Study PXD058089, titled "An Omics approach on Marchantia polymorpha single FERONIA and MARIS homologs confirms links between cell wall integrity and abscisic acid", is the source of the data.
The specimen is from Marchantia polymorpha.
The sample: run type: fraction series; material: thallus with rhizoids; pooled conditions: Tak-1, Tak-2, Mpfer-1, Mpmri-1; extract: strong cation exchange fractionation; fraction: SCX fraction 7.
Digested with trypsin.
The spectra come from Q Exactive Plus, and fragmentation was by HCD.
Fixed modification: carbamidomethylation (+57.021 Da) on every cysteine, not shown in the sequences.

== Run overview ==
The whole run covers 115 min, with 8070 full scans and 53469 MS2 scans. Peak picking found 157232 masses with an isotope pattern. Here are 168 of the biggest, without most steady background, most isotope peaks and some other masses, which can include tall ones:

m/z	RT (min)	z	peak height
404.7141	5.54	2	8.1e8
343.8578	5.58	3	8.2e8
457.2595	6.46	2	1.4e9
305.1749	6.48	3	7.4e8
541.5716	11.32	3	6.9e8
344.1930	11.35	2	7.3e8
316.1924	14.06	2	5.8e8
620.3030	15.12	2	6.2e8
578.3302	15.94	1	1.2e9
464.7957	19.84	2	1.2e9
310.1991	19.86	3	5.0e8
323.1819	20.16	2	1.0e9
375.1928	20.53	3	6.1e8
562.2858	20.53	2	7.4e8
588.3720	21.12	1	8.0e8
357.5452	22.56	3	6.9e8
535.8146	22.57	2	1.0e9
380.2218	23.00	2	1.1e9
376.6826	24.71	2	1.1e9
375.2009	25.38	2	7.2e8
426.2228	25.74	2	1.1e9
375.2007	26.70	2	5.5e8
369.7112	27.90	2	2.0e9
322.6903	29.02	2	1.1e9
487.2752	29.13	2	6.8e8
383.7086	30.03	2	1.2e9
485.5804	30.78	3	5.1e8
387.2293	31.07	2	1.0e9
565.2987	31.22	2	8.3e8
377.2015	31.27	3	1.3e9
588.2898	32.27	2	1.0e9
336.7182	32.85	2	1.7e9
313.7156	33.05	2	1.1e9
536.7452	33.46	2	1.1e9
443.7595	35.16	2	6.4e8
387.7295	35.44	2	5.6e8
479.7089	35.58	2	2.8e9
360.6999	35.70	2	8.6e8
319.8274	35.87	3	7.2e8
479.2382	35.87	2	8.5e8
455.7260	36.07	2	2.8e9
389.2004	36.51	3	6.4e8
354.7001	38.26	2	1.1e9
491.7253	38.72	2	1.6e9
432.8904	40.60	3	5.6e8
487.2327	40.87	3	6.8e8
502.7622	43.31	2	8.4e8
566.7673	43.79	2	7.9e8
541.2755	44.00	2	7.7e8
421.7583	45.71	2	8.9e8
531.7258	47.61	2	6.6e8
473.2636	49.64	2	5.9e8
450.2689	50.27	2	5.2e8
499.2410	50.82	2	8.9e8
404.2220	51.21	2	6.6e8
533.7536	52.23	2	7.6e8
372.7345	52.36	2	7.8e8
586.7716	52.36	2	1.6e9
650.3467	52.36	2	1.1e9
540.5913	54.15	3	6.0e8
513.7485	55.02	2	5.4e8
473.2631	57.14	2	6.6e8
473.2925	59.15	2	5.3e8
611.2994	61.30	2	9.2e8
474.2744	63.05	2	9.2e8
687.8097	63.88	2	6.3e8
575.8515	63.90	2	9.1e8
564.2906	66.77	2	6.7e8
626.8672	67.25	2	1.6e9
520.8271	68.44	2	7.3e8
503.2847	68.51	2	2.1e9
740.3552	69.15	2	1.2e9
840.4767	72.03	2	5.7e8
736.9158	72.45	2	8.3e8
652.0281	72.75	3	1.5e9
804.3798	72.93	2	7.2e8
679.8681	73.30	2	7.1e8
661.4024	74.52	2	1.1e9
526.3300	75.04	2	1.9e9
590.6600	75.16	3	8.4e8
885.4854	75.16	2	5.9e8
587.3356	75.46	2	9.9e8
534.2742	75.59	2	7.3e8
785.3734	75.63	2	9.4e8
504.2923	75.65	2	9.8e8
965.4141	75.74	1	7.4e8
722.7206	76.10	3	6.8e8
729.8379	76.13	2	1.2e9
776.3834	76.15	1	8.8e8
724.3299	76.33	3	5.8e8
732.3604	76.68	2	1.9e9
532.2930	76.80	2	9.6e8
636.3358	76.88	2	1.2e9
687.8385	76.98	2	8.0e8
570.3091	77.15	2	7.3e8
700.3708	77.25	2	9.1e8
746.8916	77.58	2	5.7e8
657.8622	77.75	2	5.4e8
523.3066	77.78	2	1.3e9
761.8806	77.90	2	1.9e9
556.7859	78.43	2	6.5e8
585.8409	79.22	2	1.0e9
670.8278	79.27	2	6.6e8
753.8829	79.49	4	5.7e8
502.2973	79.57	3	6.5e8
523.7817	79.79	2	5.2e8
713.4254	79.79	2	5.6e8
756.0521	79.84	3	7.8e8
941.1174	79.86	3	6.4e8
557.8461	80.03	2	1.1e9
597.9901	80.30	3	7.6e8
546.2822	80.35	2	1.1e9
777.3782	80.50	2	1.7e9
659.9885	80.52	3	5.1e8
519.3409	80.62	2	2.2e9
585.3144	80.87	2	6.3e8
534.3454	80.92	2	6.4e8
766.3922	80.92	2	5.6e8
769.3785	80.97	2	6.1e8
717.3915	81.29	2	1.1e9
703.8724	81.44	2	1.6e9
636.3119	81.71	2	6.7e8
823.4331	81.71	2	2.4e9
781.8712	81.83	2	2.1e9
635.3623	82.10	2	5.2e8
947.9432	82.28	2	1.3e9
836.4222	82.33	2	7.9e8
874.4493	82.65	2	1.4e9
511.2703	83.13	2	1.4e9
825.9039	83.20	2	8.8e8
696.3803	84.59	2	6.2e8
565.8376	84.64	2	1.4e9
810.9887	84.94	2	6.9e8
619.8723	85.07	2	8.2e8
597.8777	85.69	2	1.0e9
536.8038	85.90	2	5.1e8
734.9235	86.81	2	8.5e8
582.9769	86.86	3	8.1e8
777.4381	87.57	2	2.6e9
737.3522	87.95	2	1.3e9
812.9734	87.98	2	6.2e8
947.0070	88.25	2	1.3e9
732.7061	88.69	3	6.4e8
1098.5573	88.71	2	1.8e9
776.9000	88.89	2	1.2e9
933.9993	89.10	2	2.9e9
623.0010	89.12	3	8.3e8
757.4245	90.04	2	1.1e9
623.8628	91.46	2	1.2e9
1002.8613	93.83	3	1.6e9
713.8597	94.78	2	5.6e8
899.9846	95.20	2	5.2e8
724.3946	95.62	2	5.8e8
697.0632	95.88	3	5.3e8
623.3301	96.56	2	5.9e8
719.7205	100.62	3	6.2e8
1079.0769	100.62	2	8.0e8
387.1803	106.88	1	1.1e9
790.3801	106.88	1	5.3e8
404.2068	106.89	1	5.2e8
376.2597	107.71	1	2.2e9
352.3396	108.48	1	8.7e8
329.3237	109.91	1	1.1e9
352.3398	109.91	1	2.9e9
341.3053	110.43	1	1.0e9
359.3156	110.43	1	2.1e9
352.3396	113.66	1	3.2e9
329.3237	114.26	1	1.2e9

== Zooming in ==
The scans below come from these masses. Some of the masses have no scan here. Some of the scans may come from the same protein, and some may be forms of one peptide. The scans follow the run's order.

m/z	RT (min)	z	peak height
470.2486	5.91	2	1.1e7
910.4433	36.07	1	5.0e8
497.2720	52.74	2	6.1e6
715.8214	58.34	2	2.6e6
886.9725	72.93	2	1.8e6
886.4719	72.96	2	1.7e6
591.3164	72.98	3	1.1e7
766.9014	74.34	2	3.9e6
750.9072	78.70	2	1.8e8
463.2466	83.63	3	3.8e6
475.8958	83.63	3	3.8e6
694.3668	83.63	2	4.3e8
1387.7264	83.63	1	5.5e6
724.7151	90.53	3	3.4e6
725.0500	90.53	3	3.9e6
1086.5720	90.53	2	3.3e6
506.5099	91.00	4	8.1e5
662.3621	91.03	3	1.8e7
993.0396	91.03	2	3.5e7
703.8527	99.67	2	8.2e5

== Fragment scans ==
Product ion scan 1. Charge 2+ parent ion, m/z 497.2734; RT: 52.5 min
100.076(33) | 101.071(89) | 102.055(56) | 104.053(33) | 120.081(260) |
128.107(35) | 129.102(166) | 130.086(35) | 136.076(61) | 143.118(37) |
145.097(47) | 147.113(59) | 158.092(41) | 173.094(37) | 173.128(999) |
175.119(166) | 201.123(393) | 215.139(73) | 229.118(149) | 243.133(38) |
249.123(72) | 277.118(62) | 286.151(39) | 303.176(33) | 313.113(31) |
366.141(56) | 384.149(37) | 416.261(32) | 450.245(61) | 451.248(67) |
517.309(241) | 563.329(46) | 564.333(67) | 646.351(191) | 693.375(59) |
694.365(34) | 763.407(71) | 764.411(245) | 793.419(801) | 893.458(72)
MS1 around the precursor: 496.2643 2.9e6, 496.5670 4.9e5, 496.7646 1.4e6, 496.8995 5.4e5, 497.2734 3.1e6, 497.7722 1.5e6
Proposed sequence: TVFETLQR
Match probability: 99%
Source protein: Very-long-chain 3-oxoacyl-CoA synthase (Mp_6g02350, A0AAF6BMQ2)
Fragment annotation:
  101.071 immonium Q
  102.055 immonium E
  120.081 immonium F
  158.092 y1-17
  173.128 a2
  175.119 y1
  201.123 b2
  215.139 internal TL
  249.123 internal FE-28
  277.118 internal FE
  286.151 y2-17
  303.176 y2
  416.261 y3
  517.309 y4
  646.351 y5
  793.419 y6

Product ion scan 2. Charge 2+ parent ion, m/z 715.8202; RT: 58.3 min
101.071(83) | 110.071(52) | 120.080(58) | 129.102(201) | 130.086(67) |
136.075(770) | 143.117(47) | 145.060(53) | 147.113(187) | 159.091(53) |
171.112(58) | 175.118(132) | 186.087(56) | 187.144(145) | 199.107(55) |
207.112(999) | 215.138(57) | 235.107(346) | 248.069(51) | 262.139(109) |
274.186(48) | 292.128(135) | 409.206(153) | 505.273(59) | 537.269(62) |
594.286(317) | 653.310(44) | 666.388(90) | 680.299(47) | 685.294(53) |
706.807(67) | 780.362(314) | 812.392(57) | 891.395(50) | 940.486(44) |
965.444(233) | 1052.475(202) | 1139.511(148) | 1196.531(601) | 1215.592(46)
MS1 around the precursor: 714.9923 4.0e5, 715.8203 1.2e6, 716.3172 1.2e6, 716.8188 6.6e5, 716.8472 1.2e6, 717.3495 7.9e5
Proposed sequence: AYGSSGQWGQFDK
Match probability: 99%
Source protein: Plant heme peroxidase family profile domain-containing protein (AXG93_154s1120, A0A176VI51)
Fragment annotation:
  101.071 immonium Q
  120.080 immonium F
  129.102 y1-18
  130.086 y1-17
  136.075 immonium Y
  145.060 internal GS
  147.113 y1
  159.091 immonium W
  186.087 internal GQ
  207.112 a2
  235.107 b2
  262.139 y2
  292.128 b3
  409.206 y3
  537.269 y4
  594.286 y5
  680.299 y12^2
  706.807 precursor-18^2
  780.362 y6
  891.395 y7-17
  965.444 y8
  1052.475 y9
  1139.511 y10
  1196.531 y11

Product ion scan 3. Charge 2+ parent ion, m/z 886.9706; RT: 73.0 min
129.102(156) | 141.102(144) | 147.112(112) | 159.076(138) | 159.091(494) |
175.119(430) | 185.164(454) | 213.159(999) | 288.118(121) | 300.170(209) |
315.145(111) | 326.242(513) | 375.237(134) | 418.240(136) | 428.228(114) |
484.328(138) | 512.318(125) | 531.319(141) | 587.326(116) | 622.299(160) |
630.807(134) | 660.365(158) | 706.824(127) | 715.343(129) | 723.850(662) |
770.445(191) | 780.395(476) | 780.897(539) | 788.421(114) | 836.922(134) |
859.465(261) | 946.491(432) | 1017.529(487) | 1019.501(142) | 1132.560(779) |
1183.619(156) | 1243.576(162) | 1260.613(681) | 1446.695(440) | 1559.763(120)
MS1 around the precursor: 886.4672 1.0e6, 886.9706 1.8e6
Proposed sequence: VLLWQDASAQEIKDR as its M+1 isotope
Match probability: 99%
Source protein: Plant heme peroxidase family profile domain-containing protein (AXG93_154s1120, A0A176VI51)
Fragment annotation:
  159.076 internal AS
  159.091 immonium W
  175.119 y1
  185.164 a2
  213.159 b2
  300.170 internal LW
  315.145 internal WQ
  326.242 b3
  418.240 y3
  428.228 internal LWQ
  484.328 a4
  512.318 b4
  531.319 y4
  622.299 y11-17^2
  630.807 y11^2
  660.365 y5
  715.343 y12-17^2
  723.850 y12^2
  780.395 y13^2
  780.897 y13^2+i
  788.421 y6
  836.922 y14^2
  859.465 y7
  946.491 y8
  1017.529 y9
  1132.560 y10
  1243.576 y11-17
  1260.613 y11
  1446.695 y12
  1559.763 y13

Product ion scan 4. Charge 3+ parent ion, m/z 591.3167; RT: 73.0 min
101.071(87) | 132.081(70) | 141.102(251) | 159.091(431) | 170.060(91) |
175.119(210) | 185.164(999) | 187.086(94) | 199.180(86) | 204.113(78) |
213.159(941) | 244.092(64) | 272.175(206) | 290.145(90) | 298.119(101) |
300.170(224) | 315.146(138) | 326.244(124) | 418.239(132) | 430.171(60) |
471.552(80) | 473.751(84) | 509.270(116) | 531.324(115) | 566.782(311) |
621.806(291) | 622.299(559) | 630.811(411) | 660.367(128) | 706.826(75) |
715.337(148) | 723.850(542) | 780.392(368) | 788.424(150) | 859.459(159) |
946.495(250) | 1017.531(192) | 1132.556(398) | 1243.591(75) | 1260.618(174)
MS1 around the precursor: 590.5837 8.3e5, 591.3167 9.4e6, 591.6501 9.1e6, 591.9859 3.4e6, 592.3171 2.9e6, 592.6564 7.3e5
Proposed sequence: VLLWQDASAQEIKDR
Match probability: 99%
Source protein: Plant heme peroxidase family profile domain-containing protein (AXG93_154s1120, A0A176VI51)
Fragment annotation:
  101.071 immonium Q
  159.091 immonium W
  175.119 y1
  185.164 a2
  213.159 b2
  244.092 internal QD
  272.175 internal LW-28
  290.145 y2
  300.170 internal LW
  315.146 internal WQ
  326.244 b3
  418.239 y3
  430.171 internal WQD
  473.751 y8^2
  509.270 y9^2
  531.324 y4
  566.782 y10^2
  621.806 y11-18^2
  622.299 y11-17^2
  630.811 y11^2
  660.367 y5
  715.337 y12-17^2
  723.850 y12^2
  780.392 y13^2
  788.424 y6
  859.459 y7
  946.495 y8
  1017.531 y9
  1132.556 y10
  1243.591 y11-17
  1260.618 y11

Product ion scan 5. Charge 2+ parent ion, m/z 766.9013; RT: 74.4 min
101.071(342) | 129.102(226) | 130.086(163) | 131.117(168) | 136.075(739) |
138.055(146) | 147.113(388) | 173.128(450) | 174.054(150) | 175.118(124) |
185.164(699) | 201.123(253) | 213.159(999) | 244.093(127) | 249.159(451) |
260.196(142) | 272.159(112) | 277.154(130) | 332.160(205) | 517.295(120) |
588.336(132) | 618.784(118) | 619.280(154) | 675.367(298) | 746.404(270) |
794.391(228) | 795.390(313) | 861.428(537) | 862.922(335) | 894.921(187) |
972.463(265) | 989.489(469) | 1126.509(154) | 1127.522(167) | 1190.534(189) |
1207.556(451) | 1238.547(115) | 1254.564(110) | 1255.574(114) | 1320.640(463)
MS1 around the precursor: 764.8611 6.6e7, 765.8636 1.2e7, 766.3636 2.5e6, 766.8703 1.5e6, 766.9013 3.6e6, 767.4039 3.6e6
Proposed sequence: VLLW(diox)QDASAQEIK
Match probability: 90%
Source protein: Plant heme peroxidase family profile domain-containing protein (AXG93_154s1120, A0A176VI51)
Fragment annotation:
  101.071 immonium Q
  129.102 y1-18
  130.086 y1-17
  147.113 y1
  185.164 a2
  213.159 b2
  244.093 internal QD
  260.196 y2
  332.160 internal LW(diox)
  517.295 y4
  588.336 y5
  675.367 y6
  746.404 y7
  861.428 y8
  972.463 y9-17
  989.489 y9
  1190.534 y10-17
  1207.556 y10
  1320.640 y11

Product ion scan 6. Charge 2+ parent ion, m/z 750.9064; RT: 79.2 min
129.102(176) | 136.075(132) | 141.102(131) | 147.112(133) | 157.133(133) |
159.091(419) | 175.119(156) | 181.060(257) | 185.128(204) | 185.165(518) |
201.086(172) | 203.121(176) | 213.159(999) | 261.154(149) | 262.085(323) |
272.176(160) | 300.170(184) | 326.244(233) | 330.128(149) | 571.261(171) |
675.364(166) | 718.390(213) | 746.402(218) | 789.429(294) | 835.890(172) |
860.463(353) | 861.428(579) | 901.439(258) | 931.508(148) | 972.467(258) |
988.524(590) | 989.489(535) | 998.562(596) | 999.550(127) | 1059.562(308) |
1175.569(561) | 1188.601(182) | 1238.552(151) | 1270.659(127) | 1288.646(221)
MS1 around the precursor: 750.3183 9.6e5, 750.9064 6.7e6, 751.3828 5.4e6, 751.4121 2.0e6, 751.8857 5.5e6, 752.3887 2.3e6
Relative to scan 5, the neutral mass is about 31.99 Da lighter. Shared peaks include that scan's b2, y1, y6, y7, y8 and y9. Moved by the same mass: scan 5's y10 to 1175.569, y11 to 1288.646.
Proposed sequence: VLLWQDASAQEIK
Match probability: 99%
Source protein: Plant heme peroxidase family profile domain-containing protein (AXG93_154s1120, A0A176VI51)
Fragment annotation:
  129.102 y1-18
  147.112 y1
  159.091 immonium W
  185.165 a2
  213.159 b2
  272.176 internal LW-28
  300.170 internal LW
  326.244 b3
  675.364 y6
  746.402 y7
  861.428 y8
  972.467 y9-17
  989.489 y9
  1175.569 y10
  1288.646 y11
Probably mixed in: IAEEAGAAAVMALER, 2+, precursor 751.39. Ions: y1 175.119, b2 185.128, y6 718.390, y7 789.429, y8 860.463, y10 988.524, y11 1059.562, y12 1188.601

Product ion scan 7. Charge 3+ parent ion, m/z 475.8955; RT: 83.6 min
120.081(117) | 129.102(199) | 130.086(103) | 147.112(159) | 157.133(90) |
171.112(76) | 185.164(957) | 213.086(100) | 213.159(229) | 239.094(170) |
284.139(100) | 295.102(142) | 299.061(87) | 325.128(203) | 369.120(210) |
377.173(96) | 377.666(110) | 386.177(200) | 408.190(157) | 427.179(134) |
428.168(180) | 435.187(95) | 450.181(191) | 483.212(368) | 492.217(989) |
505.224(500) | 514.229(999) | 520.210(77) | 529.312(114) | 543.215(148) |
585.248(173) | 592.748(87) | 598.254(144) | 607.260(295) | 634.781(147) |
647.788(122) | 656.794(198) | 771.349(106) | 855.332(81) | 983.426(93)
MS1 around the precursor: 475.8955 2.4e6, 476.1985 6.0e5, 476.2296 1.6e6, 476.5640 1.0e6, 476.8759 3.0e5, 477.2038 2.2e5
Proposed sequence: LVADPDFTPWVK plus a calcium ion in place of two protons (+37.947 Da), site not determined
Match probability: 40%
Source protein: Plant heme peroxidase family profile domain-containing protein (AXG93_154s1120, A0A176VI51), if the peptide is right
Fragment annotation:
  120.081 immonium F
  129.102 y1-18
  130.086 y1-17
  147.112 y1
  171.112 internal VA
  185.164 a2
  213.086 internal DP
  213.159 b2
  284.139 internal PW
  505.224 y8-18^2
  514.229 y8^2
  529.312 y4
  598.254 y10-18^2
  607.260 y10^2
  647.788 y11-18^2
  656.794 y11^2

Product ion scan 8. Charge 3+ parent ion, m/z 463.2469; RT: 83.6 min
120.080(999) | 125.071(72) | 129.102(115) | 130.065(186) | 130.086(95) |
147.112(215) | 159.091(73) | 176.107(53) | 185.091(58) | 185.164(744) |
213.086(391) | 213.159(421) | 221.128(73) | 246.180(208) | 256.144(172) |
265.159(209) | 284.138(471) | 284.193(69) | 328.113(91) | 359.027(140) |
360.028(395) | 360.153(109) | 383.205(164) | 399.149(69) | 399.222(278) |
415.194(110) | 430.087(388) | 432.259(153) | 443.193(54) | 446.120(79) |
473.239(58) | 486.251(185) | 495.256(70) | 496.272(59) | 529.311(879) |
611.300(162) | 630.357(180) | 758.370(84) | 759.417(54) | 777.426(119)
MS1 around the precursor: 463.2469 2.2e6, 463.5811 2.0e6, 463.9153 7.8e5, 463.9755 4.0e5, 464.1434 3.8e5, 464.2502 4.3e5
Proposed sequence: LVADPDFTPWVK
Match probability: 99%
Source protein: Plant heme peroxidase family profile domain-containing protein (AXG93_154s1120, A0A176VI51)
Fragment annotation:
  120.080 immonium F
  129.102 y1-18
  130.086 y1-17
  147.112 y1
  159.091 immonium W
  185.091 internal DP-28
  185.164 a2
  213.086 internal DP
  213.159 b2
  246.180 y2
  256.144 internal PW-28
  265.159 y4^2
  284.138 internal PW
  284.193 b3
  328.113 internal DPD
  360.153 internal PDF
  383.205 internal PWV
  399.149 internal ADPD
  399.222 b4
  432.259 y3
  486.251 y8-18^2
  495.256 y8^2
  496.272 b5
  529.311 y4
  611.300 b6
  630.357 y5
  758.370 b7
  759.417 y6-18
  777.426 y6

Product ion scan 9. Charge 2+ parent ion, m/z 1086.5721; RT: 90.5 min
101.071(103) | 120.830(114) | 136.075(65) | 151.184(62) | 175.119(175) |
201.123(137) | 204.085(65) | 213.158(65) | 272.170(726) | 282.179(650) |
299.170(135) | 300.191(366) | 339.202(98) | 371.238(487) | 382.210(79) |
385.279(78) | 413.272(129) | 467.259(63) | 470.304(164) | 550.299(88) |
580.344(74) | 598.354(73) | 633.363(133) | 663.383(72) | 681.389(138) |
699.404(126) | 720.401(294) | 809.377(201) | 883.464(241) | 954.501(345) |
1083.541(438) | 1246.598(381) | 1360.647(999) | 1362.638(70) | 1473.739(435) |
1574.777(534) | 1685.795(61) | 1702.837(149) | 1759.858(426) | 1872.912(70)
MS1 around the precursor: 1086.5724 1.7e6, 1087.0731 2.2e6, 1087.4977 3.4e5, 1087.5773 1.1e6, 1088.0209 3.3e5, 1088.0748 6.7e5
Proposed sequence: LSVLGQTINYEAYSYVVPR
Match probability: 99%
Source protein: Plant heme peroxidase family profile domain-containing protein (AXG93_154s1120, A0A176VI51)
Fragment annotation:
  101.071 immonium Q
  136.075 immonium Y
  175.119 y1
  201.123 b2
  213.158 internal VL
  272.170 y2
  282.179 b3-18
  299.170 internal LGQ
  300.191 b3
  371.238 y3
  385.279 a4
  413.272 b4
  580.344 b6-18
  598.354 b6
  633.363 y5
  681.389 b7-18
  699.404 b7
  720.401 y6
  883.464 y7
  954.501 y8
  1083.541 y9
  1246.598 y10
  1360.647 y11
  1473.739 y12
  1574.777 y13
  1685.795 b15-17
  1702.837 b15
  1759.858 y15

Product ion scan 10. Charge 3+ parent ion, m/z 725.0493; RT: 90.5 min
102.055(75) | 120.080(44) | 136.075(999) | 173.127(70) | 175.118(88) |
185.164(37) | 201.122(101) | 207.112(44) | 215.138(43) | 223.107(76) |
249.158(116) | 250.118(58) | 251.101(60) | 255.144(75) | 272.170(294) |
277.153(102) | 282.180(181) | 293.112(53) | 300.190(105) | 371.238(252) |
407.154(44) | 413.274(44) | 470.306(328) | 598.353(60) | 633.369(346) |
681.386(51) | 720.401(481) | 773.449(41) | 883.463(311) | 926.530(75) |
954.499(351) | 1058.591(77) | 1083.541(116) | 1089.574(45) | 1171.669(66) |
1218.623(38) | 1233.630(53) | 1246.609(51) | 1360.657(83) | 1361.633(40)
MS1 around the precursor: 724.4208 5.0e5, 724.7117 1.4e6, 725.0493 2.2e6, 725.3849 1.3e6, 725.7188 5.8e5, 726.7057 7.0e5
Proposed sequence: LSVLGQTINYEAYSYVVPR as its M+1 isotope
Match probability: 99%
Source protein: Plant heme peroxidase family profile domain-containing protein (AXG93_154s1120, A0A176VI51)
Fragment annotation:
  102.055 immonium E
  136.075 immonium Y
  173.127 a2
  175.118 y1
  201.122 b2
  215.138 internal TI
  223.107 internal YS-28
  251.101 internal YS
  255.144 y2-17
  272.170 y2
  282.180 b3-18
  293.112 internal YE
  300.190 b3
  371.238 y3
  407.154 internal NYE
  413.274 b4
  598.353 b6
  633.369 y5
  681.386 b7-18
  720.401 y6
  883.463 y7
  926.530 b9
  954.499 y8
  1083.541 y9
  1218.623 b11
  1246.609 y10
  1360.657 y11

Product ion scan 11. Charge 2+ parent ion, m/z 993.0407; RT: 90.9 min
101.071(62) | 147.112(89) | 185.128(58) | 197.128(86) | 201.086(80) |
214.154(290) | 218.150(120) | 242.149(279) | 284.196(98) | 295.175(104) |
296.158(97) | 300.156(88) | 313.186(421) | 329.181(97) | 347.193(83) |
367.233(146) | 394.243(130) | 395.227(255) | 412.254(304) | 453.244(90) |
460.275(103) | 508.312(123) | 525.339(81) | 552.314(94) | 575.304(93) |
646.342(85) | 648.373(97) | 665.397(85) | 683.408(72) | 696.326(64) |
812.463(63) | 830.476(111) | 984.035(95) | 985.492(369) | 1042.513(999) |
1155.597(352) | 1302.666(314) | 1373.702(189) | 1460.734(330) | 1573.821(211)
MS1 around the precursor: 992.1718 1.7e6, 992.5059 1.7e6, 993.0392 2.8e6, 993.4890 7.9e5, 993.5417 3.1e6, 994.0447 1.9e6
Proposed sequence: QIAVLSAFLGPNQADIEAK
Match probability: 99%
Source protein: Plant heme peroxidase family profile domain-containing protein (AXG93_154s1120, A0A176VI51)
Fragment annotation:
  101.071 a1
  147.112 y1
  185.128 internal IA
  201.086 internal EA
  214.154 a2
  218.150 y2
  242.149 b2
  284.196 internal IAV
  295.175 b3-18
  296.158 b3-17
  300.156 internal ADI
  313.186 b3
  329.181 y3-18
  347.193 y3
  394.243 b4-18
  395.227 b4-17
  412.254 b4
  460.275 y4
  508.312 b5-17
  525.339 b5
  575.304 y5
  646.342 y6
  665.397 b7-18
  683.408 b7
  812.463 b8-18
  830.476 b8
  984.035 precursor-18^2
  985.492 y9
  1042.513 y10
  1155.597 y11
  1302.666 y12
  1373.702 y13
  1460.734 y14
  1573.821 y15

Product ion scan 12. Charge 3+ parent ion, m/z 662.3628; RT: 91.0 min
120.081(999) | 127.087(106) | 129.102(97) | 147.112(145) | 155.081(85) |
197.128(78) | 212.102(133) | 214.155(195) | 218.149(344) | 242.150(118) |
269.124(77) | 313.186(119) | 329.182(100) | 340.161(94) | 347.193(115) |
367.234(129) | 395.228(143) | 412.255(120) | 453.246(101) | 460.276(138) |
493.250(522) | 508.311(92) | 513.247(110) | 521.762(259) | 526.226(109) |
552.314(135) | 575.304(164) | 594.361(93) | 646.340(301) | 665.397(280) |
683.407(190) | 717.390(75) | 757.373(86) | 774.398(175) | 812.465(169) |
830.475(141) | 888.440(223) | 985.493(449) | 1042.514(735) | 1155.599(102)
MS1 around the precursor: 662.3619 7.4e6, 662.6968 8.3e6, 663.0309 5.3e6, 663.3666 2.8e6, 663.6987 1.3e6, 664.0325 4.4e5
The same neutral mass as scan 11, at another charge and at about the same time. Recurring here: scan 11's y2, y3, y4, y5, y6, y9, y10 and y11.
Proposed sequence: QIAVLSAFLGPNQADIEAK
Match probability: 99%
Source protein: Plant heme peroxidase family profile domain-containing protein (AXG93_154s1120, A0A176VI51)
Fragment annotation:
  120.081 immonium F
  127.087 internal GP-28
  129.102 y1-18
  147.112 y1
  155.081 internal GP
  212.102 internal PN
  214.155 a2
  218.149 y2
  242.150 b2
  269.124 internal GPN
  313.186 b3
  329.182 y3-18
  340.161 internal PNQ
  347.193 y3
  395.228 b4-17
  412.255 b4
  460.276 y4
  493.250 y9^2
  508.311 b5-17
  513.247 y10-17^2
  521.762 y10^2
  526.226 internal PNQAD
  575.304 y5
  594.361 b6-18
  646.340 y6
  665.397 b7-18
  683.407 b7
  757.373 y7-17
  774.398 y7
  812.465 b8-18
  830.475 b8
  888.440 y8
  985.493 y9
  1042.514 y10
  1155.599 y11

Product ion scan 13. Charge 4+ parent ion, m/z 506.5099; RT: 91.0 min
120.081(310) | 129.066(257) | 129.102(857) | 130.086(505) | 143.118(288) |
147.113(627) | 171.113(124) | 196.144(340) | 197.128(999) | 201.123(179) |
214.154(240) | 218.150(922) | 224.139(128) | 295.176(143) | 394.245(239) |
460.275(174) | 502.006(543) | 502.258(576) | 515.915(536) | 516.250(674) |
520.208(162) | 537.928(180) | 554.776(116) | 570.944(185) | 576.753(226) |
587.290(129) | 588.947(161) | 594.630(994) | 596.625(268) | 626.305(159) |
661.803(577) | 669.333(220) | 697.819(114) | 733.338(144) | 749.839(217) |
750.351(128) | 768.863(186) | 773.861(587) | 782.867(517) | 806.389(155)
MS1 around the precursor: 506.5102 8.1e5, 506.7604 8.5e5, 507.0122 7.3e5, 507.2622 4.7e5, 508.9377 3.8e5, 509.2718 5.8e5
Proposed sequence: QIAVLSAFLGPNQADIEAK with a calcium ion in place of two protons (+37.947 Da); the site is not settled
Match probability: 40%
Source protein: Plant heme peroxidase family profile domain-containing protein (AXG93_154s1120, A0A176VI51), if the peptide is right
Fragment annotation:
  120.081 immonium F
  129.102 y1-18
  130.086 y1-17
  143.118 internal AV-28
  147.113 y1
  171.113 internal AV
  201.123 y2-17
  214.154 a2
  218.150 y2
  224.139 b2-18
  295.176 b3-18
  394.245 b4-18
  460.275 y4
  502.006 precursor-18^4
  502.258 precursor-17^4
  661.803 y12-18^2
  697.819 y13-17^2
  749.839 y14^2
  806.389 y15^2

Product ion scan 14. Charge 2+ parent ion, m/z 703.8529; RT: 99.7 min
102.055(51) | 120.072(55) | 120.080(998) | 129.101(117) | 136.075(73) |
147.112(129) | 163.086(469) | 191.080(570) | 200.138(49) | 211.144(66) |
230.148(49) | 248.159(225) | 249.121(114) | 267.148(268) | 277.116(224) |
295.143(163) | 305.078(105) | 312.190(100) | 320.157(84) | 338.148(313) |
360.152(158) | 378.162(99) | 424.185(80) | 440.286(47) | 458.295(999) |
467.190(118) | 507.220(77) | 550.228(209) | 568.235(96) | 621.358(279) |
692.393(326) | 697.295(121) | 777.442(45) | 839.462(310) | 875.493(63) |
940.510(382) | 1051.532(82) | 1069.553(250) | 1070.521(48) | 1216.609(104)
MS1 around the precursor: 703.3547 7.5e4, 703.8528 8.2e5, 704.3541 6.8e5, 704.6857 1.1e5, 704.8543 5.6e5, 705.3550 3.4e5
Proposed sequence: unidentified

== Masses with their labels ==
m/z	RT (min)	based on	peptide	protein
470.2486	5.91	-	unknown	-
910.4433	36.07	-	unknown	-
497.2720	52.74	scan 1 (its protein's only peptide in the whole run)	TVFETLQR	Very-long-chain 3-oxoacyl-CoA synthase (A0AAF6BMQ2) (rests on one peptide)
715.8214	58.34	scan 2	AYGSSGQWGQFDK	Plant heme peroxidase family profile domain-containing protein (A0A176VI51)
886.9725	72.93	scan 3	VLLWQDASAQEIKDR as its M+1 isotope	Plant heme peroxidase family profile domain-containing protein (A0A176VI51)
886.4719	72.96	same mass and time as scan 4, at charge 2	VLLWQDASAQEIKDR	Plant heme peroxidase family profile domain-containing protein (A0A176VI51)
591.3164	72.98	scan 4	VLLWQDASAQEIKDR	Plant heme peroxidase family profile domain-containing protein (A0A176VI51)
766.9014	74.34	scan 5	VLLW(diox)QDASAQEIK	Plant heme peroxidase family profile domain-containing protein (A0A176VI51)
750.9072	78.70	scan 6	VLLWQDASAQEIK	Plant heme peroxidase family profile domain-containing protein (A0A176VI51)
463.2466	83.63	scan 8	LVADPDFTPWVK	Plant heme peroxidase family profile domain-containing protein (A0A176VI51)
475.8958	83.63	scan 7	LVADPDFTPWVK with a calcium ion in place of two protons (+37.947 Da) (unlocalised) (only a guess)	Plant heme peroxidase family profile domain-containing protein (A0A176VI51), if the peptide is right
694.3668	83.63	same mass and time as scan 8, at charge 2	LVADPDFTPWVK	Plant heme peroxidase family profile domain-containing protein (A0A176VI51)
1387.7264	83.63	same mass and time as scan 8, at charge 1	LVADPDFTPWVK	Plant heme peroxidase family profile domain-containing protein (A0A176VI51)
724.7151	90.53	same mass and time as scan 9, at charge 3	LSVLGQTINYEAYSYVVPR	Plant heme peroxidase family profile domain-containing protein (A0A176VI51)
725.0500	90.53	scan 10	LSVLGQTINYEAYSYVVPR as its M+1 isotope	Plant heme peroxidase family profile domain-containing protein (A0A176VI51)
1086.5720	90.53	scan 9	LSVLGQTINYEAYSYVVPR	Plant heme peroxidase family profile domain-containing protein (A0A176VI51)
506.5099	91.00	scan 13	QIAVLSAFLGPNQADIEAK with a calcium ion in place of two protons (+37.947 Da) (unlocalised) (only a guess)	Plant heme peroxidase family profile domain-containing protein (A0A176VI51), if the peptide is right
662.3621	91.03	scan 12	QIAVLSAFLGPNQADIEAK	Plant heme peroxidase family profile domain-containing protein (A0A176VI51)
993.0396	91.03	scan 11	QIAVLSAFLGPNQADIEAK	Plant heme peroxidase family profile domain-containing protein (A0A176VI51)
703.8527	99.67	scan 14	unknown	-

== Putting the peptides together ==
- Scans 2, 3, 4, 5, 6, 8, 9, 10, 11 and 12: 6 peptides of Plant heme peroxidase family profile domain-containing protein (AXG93_154s1120, A0A176VI51). These scans cover residues 219-231, 247-261, 271-301 and 326-344 of its 483 residues. Scans 7 and 13 may belong here too.